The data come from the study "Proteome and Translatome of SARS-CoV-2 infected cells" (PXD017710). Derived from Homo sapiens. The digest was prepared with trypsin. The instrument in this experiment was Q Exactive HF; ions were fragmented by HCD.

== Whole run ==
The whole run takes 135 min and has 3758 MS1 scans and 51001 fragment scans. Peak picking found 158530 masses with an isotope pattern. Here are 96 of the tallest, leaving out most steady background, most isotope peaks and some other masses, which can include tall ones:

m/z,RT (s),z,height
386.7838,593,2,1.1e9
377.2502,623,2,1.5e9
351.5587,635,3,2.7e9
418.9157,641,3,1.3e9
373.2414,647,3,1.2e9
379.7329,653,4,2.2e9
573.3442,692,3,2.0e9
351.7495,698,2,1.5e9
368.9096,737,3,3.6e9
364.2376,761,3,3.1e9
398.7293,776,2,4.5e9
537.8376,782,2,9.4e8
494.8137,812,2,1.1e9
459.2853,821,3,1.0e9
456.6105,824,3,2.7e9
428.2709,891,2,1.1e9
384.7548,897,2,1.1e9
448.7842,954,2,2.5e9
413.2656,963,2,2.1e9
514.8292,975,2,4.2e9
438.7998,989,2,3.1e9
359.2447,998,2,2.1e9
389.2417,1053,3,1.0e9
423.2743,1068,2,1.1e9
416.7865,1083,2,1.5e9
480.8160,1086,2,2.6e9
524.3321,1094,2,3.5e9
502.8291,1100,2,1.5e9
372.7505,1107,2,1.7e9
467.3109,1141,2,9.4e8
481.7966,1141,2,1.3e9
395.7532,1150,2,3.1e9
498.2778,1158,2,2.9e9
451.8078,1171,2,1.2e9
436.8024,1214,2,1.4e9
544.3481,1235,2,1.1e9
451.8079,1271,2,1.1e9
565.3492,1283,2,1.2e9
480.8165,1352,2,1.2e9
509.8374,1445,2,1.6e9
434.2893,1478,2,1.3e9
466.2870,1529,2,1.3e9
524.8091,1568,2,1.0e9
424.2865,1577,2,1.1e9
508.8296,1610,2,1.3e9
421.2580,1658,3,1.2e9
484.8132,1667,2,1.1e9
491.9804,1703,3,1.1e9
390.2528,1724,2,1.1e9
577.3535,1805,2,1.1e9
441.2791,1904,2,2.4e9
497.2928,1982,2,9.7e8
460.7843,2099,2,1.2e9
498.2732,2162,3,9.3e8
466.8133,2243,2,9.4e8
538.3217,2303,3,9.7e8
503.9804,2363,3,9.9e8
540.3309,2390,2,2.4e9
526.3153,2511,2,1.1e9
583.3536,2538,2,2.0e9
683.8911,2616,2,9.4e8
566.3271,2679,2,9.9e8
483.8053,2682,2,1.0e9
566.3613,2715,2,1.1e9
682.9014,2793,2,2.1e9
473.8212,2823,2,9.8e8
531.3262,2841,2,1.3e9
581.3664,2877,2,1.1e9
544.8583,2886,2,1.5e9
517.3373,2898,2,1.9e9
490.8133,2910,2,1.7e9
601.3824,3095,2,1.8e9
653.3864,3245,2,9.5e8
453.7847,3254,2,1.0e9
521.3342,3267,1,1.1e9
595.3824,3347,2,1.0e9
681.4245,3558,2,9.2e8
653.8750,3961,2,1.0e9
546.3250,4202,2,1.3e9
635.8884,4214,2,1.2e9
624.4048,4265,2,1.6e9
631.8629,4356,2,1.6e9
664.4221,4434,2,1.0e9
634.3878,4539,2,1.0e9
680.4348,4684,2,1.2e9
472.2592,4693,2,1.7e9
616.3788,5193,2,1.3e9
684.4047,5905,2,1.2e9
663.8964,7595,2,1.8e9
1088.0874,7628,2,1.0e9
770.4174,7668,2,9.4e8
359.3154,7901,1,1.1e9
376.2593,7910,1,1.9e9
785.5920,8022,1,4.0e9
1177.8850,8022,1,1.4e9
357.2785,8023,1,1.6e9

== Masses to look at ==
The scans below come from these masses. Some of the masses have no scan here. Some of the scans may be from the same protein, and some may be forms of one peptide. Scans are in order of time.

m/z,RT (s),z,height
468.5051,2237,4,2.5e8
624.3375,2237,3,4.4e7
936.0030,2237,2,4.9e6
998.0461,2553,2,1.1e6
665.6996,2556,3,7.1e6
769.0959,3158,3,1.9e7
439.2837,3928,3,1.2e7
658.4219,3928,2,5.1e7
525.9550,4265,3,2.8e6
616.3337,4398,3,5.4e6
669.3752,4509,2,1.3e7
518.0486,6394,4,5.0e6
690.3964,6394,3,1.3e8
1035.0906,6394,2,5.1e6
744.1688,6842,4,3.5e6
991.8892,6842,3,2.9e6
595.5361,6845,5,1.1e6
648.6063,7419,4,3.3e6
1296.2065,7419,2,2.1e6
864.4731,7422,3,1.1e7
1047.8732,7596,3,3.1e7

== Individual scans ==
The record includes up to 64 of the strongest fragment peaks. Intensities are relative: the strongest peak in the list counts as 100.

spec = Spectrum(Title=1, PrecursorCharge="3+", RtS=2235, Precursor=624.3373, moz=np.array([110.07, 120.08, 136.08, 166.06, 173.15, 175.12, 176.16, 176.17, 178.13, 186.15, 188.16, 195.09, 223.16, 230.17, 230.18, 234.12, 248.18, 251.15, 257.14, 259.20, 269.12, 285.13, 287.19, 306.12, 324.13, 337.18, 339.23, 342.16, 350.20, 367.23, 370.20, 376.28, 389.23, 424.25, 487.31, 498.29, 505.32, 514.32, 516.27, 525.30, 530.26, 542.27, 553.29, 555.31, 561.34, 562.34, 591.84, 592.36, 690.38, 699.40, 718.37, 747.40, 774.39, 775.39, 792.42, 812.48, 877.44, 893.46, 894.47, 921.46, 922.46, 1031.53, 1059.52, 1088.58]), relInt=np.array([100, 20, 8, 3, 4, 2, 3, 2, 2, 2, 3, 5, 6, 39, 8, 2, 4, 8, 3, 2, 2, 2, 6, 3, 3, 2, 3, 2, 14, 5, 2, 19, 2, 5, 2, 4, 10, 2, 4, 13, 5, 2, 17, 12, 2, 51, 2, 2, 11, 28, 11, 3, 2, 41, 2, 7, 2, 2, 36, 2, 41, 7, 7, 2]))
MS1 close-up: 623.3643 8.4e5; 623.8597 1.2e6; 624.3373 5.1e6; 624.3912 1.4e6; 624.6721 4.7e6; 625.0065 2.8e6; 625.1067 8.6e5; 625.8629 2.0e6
Assignments: 110.07 [imm(H)] | 120.08 [imm(F)] | 136.08 [imm(Y)] | 195.09 [int(HG)] | 223.16 [int(HL-CO)] | 230.17 [whole tag] | 251.15 [int(HL)] | 257.14 [int(FH-CO)] | 259.20 [a1] | 269.12 [int(PNG)] | 285.13 [int(FH)] | 287.19 [b1] | 306.12 [int(HGE-H2O)] | 324.13 [int(HGE)] | 342.16 [int(GFH)] | 350.20 [y4²⁺] | 376.28 [y1] | 487.31 [y2-H2O] | 498.29 [b3] | 505.32 [y2] | 530.26 [b8²⁺] | 555.31 [b4] | 562.34 [y3] | 690.38 [a5] | 699.40 [y4] | 718.37 [b5] | 747.40 [a6] | 775.39 [b6] | 812.48 [y5] | 894.47 [a7] | 922.46 [b7] | 1031.53 [a8] | 1059.52 [b8]
Sequence: [+229.1629]-GPNGYGFHLHGEK[+229.1629]
Estimated confidence: very strong
From: Na(+)/H(+) exchange regulatory cofactor NHE-RF1 (NHERF1, O14745)

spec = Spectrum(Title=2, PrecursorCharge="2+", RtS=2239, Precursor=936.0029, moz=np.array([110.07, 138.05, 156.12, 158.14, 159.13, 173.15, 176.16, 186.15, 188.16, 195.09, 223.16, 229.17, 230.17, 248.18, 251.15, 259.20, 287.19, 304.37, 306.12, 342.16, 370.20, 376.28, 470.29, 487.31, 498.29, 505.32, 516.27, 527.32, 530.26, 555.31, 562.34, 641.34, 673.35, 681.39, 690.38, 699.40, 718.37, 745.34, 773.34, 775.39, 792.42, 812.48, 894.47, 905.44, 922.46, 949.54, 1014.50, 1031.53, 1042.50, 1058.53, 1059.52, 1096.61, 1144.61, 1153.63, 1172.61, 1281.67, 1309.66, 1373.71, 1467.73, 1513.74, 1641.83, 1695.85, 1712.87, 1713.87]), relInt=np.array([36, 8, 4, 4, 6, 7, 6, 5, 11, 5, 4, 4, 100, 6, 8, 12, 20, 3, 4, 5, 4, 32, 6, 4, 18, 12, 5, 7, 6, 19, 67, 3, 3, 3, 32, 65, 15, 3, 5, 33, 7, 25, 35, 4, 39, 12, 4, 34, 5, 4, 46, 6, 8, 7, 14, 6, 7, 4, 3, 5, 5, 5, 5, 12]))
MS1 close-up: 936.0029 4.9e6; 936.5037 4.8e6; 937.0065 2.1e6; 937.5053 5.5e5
Same neutral mass as scan 1, in a different charge state and at about the same time. Shared peaks include scan 1's b7, b8, b8²⁺, y1, y2, y3, y4 and y5.
Assignments: 110.07 [imm(H)] | 195.09 [int(HG)] | 223.16 [int(HL-CO)] | 230.17 [whole tag] | 251.15 [int(HL)] | 259.20 [a1] | 287.19 [b1] | 342.16 [int(GFH)] | 376.28 [y1] | 470.29 [a3] | 487.31 [y2-H2O] | 498.29 [b3] | 505.32 [y2] | 527.32 [a4] | 530.26 [b8²⁺] | 555.31 [b4] | 562.34 [y3] | 681.39 [y4-H2O] | 690.38 [a5] | 699.40 [y4] | 718.37 [b5] | 775.39 [b6] | 812.48 [y5] | 894.47 [a7] | 905.44 [b7-NH3] | 922.46 [b7] | 949.54 [y6] | 1031.53 [a8] | 1042.50 [b8-NH3] | 1059.52 [b8] | 1096.61 [y7] | 1144.61 [a9] | 1153.63 [y8] | 1172.61 [b9] | 1281.67 [a10] | 1309.66 [b10] | 1373.71 [y10]
Sequence: [+229.1629]-GPNGYGFHLHGEK[+229.1629]
Estimated confidence: very strong
From: Na(+)/H(+) exchange regulatory cofactor NHE-RF1 (NHERF1, O14745)

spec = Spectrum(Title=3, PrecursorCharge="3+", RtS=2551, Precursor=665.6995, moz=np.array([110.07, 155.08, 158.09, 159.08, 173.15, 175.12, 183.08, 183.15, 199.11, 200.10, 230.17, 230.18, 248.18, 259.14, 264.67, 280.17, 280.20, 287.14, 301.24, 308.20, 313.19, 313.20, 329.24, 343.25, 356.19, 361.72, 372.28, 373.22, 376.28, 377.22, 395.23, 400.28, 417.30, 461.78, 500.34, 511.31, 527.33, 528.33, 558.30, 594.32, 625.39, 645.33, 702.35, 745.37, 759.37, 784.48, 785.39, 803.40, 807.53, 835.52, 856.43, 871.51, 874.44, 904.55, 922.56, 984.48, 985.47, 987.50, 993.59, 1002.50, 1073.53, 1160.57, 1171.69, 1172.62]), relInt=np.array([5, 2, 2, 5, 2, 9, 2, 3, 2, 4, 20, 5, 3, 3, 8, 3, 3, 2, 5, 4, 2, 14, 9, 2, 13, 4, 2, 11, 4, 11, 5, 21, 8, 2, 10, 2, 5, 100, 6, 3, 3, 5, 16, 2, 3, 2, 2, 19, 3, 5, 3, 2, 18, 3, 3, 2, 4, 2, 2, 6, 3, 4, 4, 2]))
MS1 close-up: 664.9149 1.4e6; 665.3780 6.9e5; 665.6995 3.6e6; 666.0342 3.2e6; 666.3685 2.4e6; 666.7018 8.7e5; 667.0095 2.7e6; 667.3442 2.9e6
Assignments: 158.09 [y1-NH3] | 159.08 [int(SA)] | 175.12 [y1] | 199.11 [int(PT)] | 200.10 [int(AQ)] | 230.17 [whole tag] | 259.14 [y2-NH3] | 287.14 [int(SAQ)] | 301.24 [a1] | 308.20 [int(PPL)] | 329.24 [b1] | 356.19 [y3-NH3] | 372.28 [a2] | 373.22 [y3] | 395.23 [int(PPLS)] | 400.28 [b2] | 500.34 [a3] | 511.31 [b3-NH3] | 528.33 [b3] | 558.30 [y5] | 594.32 [int(PPLSAQ)] | 625.39 [b4] | 645.33 [y6] | 702.35 [y7] | 785.39 [y8-H2O] | 803.40 [y8] | 807.53 [a6] | 835.52 [b6] | 856.43 [y9-H2O] | 874.44 [y9] | 904.55 [b7-H2O] | 922.56 [b7] | 984.48 [y10-H2O] | 985.47 [y10-NH3] | 993.59 [b8] | 1002.50 [y10] | 1073.53 [y11] | 1160.57 [y12]
Sequence: [+229.1629]-VAQPPLSAQATGSGQPTR
Estimated confidence: very strong
From: E3 ubiquitin-protein ligase ZNF598 (ZNF598, Q86UK7)

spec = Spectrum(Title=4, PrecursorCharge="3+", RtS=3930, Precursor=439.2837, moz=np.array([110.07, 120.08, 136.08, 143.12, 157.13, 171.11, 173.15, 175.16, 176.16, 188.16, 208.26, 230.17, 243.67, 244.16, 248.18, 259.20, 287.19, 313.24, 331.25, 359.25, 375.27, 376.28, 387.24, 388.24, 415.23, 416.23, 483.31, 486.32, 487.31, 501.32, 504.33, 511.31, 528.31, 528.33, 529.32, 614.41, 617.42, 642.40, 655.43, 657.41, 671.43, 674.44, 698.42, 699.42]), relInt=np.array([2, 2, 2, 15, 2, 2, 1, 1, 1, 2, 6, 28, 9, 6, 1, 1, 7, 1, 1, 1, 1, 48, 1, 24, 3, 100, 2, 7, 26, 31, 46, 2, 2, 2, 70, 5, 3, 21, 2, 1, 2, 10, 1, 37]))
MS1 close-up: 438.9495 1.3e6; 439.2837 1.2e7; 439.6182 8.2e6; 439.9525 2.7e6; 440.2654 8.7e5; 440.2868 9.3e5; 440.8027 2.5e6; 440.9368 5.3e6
Assignments: 143.12 [int(IG-CO)] | 171.11 [int(IG)] | 230.17 [whole tag] | 244.16 [y2-NH3²⁺] | 259.20 [a1] | 287.19 [b1] | 359.25 [y1-NH3] | 376.28 [y1] | 388.24 [a2] | 416.23 [b2] | 486.32 [y2-H2O] | 487.31 [y2-NH3] | 501.32 [a3] | 504.33 [y2] | 511.31 [b3-H2O] | 529.32 [b3] | 614.41 [a4] | 617.42 [y3] | 642.40 [b4] | 657.41 [y4-NH3] | 671.43 [a5] | 674.44 [y4] | 699.42 [b5]
Sequence: [+229.1629]-GEIIGIQK[+229.1629]
Estimated confidence: very strong
From: Transmembrane protein 45B (TMEM45B, Q96B21)

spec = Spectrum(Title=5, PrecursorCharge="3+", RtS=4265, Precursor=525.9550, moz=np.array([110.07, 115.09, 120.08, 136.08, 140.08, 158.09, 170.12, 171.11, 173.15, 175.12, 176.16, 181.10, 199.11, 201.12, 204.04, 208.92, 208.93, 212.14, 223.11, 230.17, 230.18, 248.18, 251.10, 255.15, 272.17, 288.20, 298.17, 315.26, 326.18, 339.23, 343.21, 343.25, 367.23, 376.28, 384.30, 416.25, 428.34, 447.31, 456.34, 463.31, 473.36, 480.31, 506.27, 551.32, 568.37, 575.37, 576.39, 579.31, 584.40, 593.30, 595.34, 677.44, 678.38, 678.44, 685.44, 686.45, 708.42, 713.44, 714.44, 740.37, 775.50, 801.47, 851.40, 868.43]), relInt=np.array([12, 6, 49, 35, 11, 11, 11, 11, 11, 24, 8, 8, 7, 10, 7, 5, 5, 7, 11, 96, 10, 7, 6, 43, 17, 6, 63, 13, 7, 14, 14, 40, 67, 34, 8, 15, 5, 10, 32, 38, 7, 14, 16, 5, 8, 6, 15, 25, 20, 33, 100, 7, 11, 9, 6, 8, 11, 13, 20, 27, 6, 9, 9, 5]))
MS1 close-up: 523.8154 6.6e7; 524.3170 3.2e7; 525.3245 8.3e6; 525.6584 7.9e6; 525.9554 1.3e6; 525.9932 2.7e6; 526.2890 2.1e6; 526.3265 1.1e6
Assignments: 110.07 [imm(H)] | 120.08 [imm(F)] | 136.08 [imm(Y)] | 158.09 [y1-NH3] | 175.12 [y1] | 223.11 [int(SY-CO)] | 230.17 [whole tag] | 251.10 [int(SY)] | 255.15 [y2-NH3] | 272.17 [y2] | 298.17 [b3²⁺] | 326.18 [y3-NH3] | 339.23 [a1] | 343.21 [y3] | 367.23 [b1] | 480.31 [b2] | 506.27 [y4] | 593.30 [y5] | 595.34 [b3] | 708.42 [b4] | 740.37 [y6] | 851.40 [y7-NH3] | 868.43 [y7]
Sequence: [+229.1629]-HIDLQFSYAPR
Estimated confidence: very strong
From: E3 ubiquitin-protein ligase ZNF598 (ZNF598, Q86UK7)

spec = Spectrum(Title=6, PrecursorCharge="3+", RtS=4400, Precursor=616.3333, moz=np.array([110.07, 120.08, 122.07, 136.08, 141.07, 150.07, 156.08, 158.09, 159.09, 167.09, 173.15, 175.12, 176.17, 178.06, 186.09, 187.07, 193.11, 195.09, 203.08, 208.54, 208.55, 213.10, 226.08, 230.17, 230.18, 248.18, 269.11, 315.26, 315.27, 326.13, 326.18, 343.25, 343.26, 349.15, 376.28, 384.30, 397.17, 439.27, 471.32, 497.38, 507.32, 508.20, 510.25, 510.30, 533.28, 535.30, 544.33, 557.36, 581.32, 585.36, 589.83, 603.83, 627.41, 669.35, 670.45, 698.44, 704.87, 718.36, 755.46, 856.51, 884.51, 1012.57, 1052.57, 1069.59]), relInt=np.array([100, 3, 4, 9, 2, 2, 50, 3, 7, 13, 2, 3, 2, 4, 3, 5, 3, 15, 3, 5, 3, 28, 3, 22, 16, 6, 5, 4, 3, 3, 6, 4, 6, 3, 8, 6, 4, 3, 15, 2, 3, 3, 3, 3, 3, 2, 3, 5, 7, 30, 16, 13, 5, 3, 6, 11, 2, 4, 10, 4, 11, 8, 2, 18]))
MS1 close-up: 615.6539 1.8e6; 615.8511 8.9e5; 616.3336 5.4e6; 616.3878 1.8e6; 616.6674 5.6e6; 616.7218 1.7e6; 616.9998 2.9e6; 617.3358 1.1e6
Assignments: 110.07 [imm(H)] | 156.08 [y1] | 158.09 [int(QG-CO)] | 186.09 [int(QG)] | 187.07 [int(GE)] | 195.09 [y2-H2O] | 203.08 [int(MA)] | 213.10 [y2] | 230.17 [whole tag] | 269.11 [int(HM)] | 315.26 [a1] | 326.13 [int(GHM)] | 326.18 [y3] | 343.25 [b1] | 397.17 [int(GHMA)] | 439.27 [y4] | 471.32 [b2] | 510.30 [y5] | 557.36 [a3] | 585.36 [b3] | 603.83 [b9²⁺] | 669.35 [b10²⁺] | 670.45 [a4] | 698.44 [b4] | 704.87 [b11²⁺] | 755.46 [b5] | 856.51 [a6] | 884.51 [b6] | 1012.57 [b7] | 1052.57 [b8-NH3] | 1069.59 [b8]
Sequence: [+229.1629]-IQNIGEQGHMALLGH
Estimated confidence: very strong
From: Pyridoxal-dependent decarboxylase domain-containing protein 1 (PDXDC1, Q6P996)

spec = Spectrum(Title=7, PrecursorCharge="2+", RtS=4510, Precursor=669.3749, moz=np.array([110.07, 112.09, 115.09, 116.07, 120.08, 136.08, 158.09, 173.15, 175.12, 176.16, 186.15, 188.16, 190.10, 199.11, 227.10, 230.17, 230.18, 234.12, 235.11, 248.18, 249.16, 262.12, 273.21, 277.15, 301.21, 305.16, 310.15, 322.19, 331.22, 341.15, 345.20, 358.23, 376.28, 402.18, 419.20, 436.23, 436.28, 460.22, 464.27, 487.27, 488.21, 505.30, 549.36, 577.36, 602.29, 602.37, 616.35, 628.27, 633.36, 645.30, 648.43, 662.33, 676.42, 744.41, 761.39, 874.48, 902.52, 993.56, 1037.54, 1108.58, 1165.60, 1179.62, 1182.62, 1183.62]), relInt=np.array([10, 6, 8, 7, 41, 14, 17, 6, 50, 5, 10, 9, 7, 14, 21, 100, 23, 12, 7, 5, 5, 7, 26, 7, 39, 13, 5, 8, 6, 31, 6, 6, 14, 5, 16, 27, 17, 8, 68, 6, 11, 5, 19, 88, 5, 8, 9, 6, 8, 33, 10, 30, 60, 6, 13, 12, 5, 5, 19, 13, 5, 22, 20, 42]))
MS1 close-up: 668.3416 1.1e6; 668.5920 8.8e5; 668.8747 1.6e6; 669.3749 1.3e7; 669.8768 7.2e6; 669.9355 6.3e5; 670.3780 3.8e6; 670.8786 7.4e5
Assignments: 112.09 [imm(R-NH3)] | 120.08 [imm(F)] | 136.08 [imm(Y)] | 158.09 [y1-NH3] | 175.12 [y1] | 199.11 [int(PE-CO)] | 227.10 [int(PE)] | 230.17 [whole tag] | 234.12 [int(NF-CO)] | 249.16 [int(YL-CO)] | 262.12 [int(NF)] | 273.21 [a1] | 277.15 [int(YL)] | 301.21 [b1] | 305.16 [y2-NH3] | 322.19 [y2] | 341.15 [int(PEN)] | 419.20 [y3-NH3] | 436.23 [y3] | 436.28 [a2] | 464.27 [b2] | 488.21 [int(PENF)] | 549.36 [a3] | 577.36 [b3] | 645.30 [y5-NH3] | 648.43 [a4] | 662.33 [y5] | 676.42 [b4] | 761.39 [y6] | 874.48 [y7] | 902.52 [b6] | 1037.54 [y8]
Sequence: [+229.1629]-AYLVPENFR
Estimated confidence: very strong
From: E3 ubiquitin-protein ligase ZNF598 (ZNF598, Q86UK7)

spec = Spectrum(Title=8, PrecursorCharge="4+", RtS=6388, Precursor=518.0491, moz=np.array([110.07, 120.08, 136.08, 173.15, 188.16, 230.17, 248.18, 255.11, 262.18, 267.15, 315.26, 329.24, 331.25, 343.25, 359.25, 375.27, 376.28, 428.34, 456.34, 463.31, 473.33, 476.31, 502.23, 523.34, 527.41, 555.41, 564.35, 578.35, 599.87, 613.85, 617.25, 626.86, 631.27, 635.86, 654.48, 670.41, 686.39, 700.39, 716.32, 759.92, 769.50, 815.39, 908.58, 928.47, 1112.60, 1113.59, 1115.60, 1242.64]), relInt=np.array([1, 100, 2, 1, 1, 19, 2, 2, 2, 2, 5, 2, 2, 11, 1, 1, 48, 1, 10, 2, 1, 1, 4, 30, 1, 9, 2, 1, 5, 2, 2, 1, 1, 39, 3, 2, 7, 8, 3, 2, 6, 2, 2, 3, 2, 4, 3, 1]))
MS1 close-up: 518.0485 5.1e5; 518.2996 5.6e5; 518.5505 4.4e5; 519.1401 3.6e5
Assignments: 120.08 [imm(F)] | 230.17 [whole tag] | 262.18 [y2²⁺] | 315.26 [a1] | 343.25 [b1] | 359.25 [y1-NH3] | 376.28 [y1] | 428.34 [a2] | 456.34 [b2] | 463.31 [b6²⁺] | 502.23 [int(DRET)] | 523.34 [y2] | 527.41 [a3] | 555.41 [b3] | 578.35 [b8²⁺] | 626.86 [b9-H2O²⁺] | 635.86 [b9²⁺] | 654.48 [b4] | 670.41 [y3] | 700.39 [b10²⁺] | 769.50 [b5] | 908.58 [b6-NH3]
Sequence: [+229.1629]-LLVVDRETDEFFK[+229.1629]
Estimated confidence: very strong
From: Na(+)/H(+) exchange regulatory cofactor NHE-RF1 (NHERF1, O14745)

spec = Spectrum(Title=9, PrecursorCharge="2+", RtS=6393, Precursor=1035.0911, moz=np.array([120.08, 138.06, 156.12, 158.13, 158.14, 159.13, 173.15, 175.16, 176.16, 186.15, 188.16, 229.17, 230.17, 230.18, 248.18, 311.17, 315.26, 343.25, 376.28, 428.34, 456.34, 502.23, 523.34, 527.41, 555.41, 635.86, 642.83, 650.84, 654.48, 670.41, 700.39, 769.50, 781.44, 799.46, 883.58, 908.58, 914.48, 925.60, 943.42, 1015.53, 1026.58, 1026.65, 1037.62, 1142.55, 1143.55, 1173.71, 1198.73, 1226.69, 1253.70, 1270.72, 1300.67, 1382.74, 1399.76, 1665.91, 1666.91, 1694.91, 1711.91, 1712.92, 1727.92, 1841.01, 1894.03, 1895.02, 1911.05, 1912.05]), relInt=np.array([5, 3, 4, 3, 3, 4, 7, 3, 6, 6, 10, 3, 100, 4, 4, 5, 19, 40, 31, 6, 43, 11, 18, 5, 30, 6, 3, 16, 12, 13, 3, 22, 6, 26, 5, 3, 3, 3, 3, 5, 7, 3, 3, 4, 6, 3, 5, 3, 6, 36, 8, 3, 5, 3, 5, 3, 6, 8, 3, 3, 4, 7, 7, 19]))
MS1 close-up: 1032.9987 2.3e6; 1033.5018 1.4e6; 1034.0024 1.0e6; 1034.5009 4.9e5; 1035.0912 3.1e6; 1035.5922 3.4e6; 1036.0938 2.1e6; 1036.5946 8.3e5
Same neutral mass as scan 8, in a different charge state and at about the same time. Shared peaks include scan 8's b3, b4, b5, b9²⁺, b10²⁺, y1, y2 and y3.
Assignments: 120.08 [imm(F)] | 230.17 [whole tag] | 315.26 [a1] | 343.25 [b1] | 376.28 [y1] | 428.34 [a2] | 456.34 [b2] | 502.23 [int(DRET)] | 523.34 [y2] | 527.41 [a3] | 555.41 [b3] | 635.86 [b9²⁺] | 650.84 [y8²⁺] | 654.48 [b4] | 670.41 [y3] | 700.39 [b10²⁺] | 769.50 [b5] | 781.44 [y4-H2O] | 799.46 [y4] | 908.58 [b6-NH3] | 914.48 [y5] | 925.60 [b6] | 1015.53 [y6] | 1026.58 [precursor-NH3²⁺] | 1037.62 [b7-NH3] | 1253.70 [b9-NH3] | 1270.72 [b9] | 1300.67 [y8] | 1382.74 [b10-NH3] | 1399.76 [b10]
Sequence: [+229.1629]-LLVVDRETDEFFK[+229.1629]
Estimated confidence: very strong
From: Na(+)/H(+) exchange regulatory cofactor NHE-RF1 (NHERF1, O14745)

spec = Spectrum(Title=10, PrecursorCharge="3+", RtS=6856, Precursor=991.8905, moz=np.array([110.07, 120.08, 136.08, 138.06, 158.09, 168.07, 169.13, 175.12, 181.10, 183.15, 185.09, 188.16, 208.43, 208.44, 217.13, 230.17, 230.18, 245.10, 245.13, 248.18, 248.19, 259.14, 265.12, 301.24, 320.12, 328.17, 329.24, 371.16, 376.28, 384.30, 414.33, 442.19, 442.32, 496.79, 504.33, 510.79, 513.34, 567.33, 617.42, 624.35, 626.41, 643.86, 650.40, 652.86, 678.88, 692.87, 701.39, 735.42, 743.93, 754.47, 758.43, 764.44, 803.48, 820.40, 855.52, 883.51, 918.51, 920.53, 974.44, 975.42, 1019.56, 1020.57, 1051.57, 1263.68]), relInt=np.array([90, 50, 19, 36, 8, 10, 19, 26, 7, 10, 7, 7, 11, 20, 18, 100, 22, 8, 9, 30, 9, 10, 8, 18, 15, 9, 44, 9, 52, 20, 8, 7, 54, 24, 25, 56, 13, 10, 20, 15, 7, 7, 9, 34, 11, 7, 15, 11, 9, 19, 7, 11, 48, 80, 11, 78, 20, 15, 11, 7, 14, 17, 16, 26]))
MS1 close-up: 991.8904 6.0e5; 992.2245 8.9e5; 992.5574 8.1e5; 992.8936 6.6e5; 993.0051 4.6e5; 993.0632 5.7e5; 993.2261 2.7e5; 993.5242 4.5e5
Assignments: 110.07 [imm(H)] | 120.08 [imm(F)] | 185.09 [int(PS)] | 217.13 [int(PF-CO)] | 230.17 [whole tag] | 245.13 [int(PF)] | 301.24 [a1] | 329.24 [b1] | 376.28 [y1] | 414.33 [a2] | 442.19 [int(PSQE)] | 442.32 [b2] | 504.33 [y2] | 510.79 [b7²⁺] | 567.33 [b8²⁺] | 617.42 [y3] | 624.35 [b9²⁺] | 626.41 [b4] | 643.86 [b10-H2O²⁺] | 652.86 [b10²⁺] | 692.87 [b11-NH3²⁺] | 701.39 [b11²⁺] | 754.47 [b5] | 803.48 [y5] | 855.52 [a6] | 883.51 [b6] | 918.51 [y6] | 1019.56 [y7] | 1020.57 [b7] | 1263.68 [y9]
Sequence: [+229.1629]-VIPSQEHLNGPLPVPFTN[+0.9840]GEIQK[+229.1629]
Estimated confidence: very strong
From: Na(+)/H(+) exchange regulatory cofactor NHE-RF1 (NHERF1, O14745)

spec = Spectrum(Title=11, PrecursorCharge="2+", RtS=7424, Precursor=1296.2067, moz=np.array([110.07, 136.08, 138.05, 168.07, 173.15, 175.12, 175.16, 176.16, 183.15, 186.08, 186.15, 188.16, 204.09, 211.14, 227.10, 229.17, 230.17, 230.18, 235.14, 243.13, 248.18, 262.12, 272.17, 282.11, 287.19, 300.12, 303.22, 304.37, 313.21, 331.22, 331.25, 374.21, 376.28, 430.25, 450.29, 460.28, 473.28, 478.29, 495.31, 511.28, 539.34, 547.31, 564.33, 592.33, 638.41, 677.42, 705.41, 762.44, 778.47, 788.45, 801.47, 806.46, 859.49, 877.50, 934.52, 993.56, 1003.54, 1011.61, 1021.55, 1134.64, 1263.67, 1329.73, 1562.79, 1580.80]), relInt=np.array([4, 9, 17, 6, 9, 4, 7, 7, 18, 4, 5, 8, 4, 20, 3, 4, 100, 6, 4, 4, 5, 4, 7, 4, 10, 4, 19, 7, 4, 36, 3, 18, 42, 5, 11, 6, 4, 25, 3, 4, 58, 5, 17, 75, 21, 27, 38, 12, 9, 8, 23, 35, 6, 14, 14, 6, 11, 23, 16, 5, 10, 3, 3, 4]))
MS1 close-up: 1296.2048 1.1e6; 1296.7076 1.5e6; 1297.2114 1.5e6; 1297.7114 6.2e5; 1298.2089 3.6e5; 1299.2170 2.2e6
Assignments: 136.08 [imm(Y)] | 183.15 [int(PI-CO)] | 211.14 [int(PI)] | 227.10 [int(EP)] | 230.17 [whole tag] | 243.13 [int(LE)] | 262.12 [int(FN)] | 303.22 [a1] | 331.22 [b1] | 374.21 [int(PIY)] | 376.28 [y1] | 450.29 [a2] | 460.28 [b2-H2O] | 473.28 [int(PIYV)] | 478.29 [b2] | 539.34 [y2] | 564.33 [a3] | 592.33 [b3] | 638.41 [y3] | 677.42 [a4] | 705.41 [b4] | 778.47 [a5] | 788.45 [b5-H2O] | 801.47 [y4] | 806.46 [b5] | 859.49 [b6-H2O] | 877.50 [b6] | 934.52 [b7] | 993.56 [a8] | 1003.54 [b8-H2O] | 1011.61 [y6] | 1021.55 [b8] | 1134.64 [b9] | 1263.67 [b10] | 1562.79 [b13-H2O] | 1580.80 [b13]
Sequence: [+229.1629]-TFNLTAGSLESTEPIYVYK[+229.1629]
Estimated confidence: very strong
From: Pyridoxal-dependent decarboxylase domain-containing protein 1 (PDXDC1, Q6P996)

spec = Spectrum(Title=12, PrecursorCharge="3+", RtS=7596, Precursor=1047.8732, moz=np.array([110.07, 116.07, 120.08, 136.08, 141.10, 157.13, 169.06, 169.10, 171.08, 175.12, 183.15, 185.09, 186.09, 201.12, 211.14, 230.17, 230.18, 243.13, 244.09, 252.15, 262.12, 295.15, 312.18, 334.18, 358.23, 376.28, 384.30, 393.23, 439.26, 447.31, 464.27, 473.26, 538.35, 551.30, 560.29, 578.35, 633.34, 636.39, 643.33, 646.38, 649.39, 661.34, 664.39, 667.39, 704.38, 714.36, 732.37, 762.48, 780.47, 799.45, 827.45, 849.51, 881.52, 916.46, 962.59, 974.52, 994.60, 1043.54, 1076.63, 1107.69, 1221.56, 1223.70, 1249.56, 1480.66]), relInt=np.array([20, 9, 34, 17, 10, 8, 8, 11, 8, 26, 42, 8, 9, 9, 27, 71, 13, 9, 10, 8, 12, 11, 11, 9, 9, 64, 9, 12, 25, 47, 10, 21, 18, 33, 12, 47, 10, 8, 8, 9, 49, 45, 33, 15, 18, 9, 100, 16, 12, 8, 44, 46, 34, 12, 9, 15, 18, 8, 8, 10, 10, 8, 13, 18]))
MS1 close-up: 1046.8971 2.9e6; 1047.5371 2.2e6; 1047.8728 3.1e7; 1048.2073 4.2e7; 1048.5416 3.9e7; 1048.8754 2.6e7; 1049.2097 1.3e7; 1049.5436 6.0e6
Assignments: 120.08 [imm(F)] | 141.10 [int(AP-CO)] | 169.10 [int(AP)] | 183.15 [int(PI-CO)] | 185.09 [int(PS)] | 201.12 [int(IS)] | 211.14 [int(PI)] | 230.17 [whole tag] | 262.12 [int(FN)] | 358.23 [b1] | 376.28 [y1] | 439.26 [int(DPIL)] | 447.31 [y2] | 473.26 [b2] | 560.29 [b3] | 578.35 [y3] | 633.34 [a4] | 643.33 [b4-H2O] | 649.39 [y4] | 661.34 [b4] | 704.38 [a5] | 714.36 [b5-H2O] | 732.37 [b5] | 762.48 [y5] | 849.51 [y6] | 916.46 [b7] | 962.59 [y7] | 1076.63 [y8] | 1223.70 [y9] | 1480.66 [b13]
Sequence: [+229.1629]-QDSTAPSSTSSSDPILDFNISLAMAK[+229.1629]
Estimated confidence: very strong
From: Na(+)/H(+) exchange regulatory cofactor NHE-RF1 (NHERF1, O14745)

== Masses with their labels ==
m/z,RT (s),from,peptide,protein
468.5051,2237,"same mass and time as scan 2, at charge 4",[+229.1629]-GPNGYGFHLHGEK[+229.1629],NHERF1
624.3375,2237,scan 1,[+229.1629]-GPNGYGFHLHGEK[+229.1629],NHERF1
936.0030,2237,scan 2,[+229.1629]-GPNGYGFHLHGEK[+229.1629],NHERF1
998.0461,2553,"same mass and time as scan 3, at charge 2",[+229.1629]-VAQPPLSAQATGSGQPTR,ZNF598
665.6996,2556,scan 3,[+229.1629]-VAQPPLSAQATGSGQPTR,ZNF598
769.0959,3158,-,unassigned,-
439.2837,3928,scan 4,[+229.1629]-GEIIGIQK[+229.1629],TMEM45B
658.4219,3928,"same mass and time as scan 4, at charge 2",[+229.1629]-GEIIGIQK[+229.1629],TMEM45B
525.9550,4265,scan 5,[+229.1629]-HIDLQFSYAPR,ZNF598
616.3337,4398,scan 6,[+229.1629]-IQNIGEQGHMALLGH,PDXDC1
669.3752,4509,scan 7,[+229.1629]-AYLVPENFR,ZNF598
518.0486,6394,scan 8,[+229.1629]-LLVVDRETDEFFK[+229.1629],NHERF1
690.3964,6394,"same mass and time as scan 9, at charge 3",[+229.1629]-LLVVDRETDEFFK[+229.1629],NHERF1
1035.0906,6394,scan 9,[+229.1629]-LLVVDRETDEFFK[+229.1629],NHERF1
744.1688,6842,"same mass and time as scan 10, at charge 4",[+229.1629]-VIPSQEHLNGPLPVPFTN[+0.9840]GEIQK[+229.1629],NHERF1
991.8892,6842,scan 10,[+229.1629]-VIPSQEHLNGPLPVPFTN[+0.9840]GEIQK[+229.1629],NHERF1
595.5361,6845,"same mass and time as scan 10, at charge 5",[+229.1629]-VIPSQEHLNGPLPVPFTN[+0.9840]GEIQK[+229.1629],NHERF1
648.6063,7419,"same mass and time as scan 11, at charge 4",[+229.1629]-TFNLTAGSLESTEPIYVYK[+229.1629],PDXDC1
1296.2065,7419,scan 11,[+229.1629]-TFNLTAGSLESTEPIYVYK[+229.1629],PDXDC1
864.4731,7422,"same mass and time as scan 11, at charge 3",[+229.1629]-TFNLTAGSLESTEPIYVYK[+229.1629],PDXDC1
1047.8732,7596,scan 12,[+229.1629]-QDSTAPSSTSSSDPILDFNISLAMAK[+229.1629],NHERF1

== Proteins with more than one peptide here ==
- Scans 1, 2, 8, 9, 10 and 12: 4 peptides of Na(+)/H(+) exchange regulatory cofactor NHE-RF1 (NHERF1, O14745). These scans cover residues 20-32, 228-240, 244-266 and 306-331 of its 358 residues.
- Scans 3, 5 and 7: 3 peptides of E3 ubiquitin-protein ligase ZNF598 (ZNF598, Q86UK7). These scans cover residues 282-292, 516-533 and 746-754 of its 904 residues.
- Scans 6 and 11: 2 peptides of Pyridoxal-dependent decarboxylase domain-containing protein 1 (PDXDC1, Q6P996). These scans cover residues 82-96 and 662-680 of its 788 residues.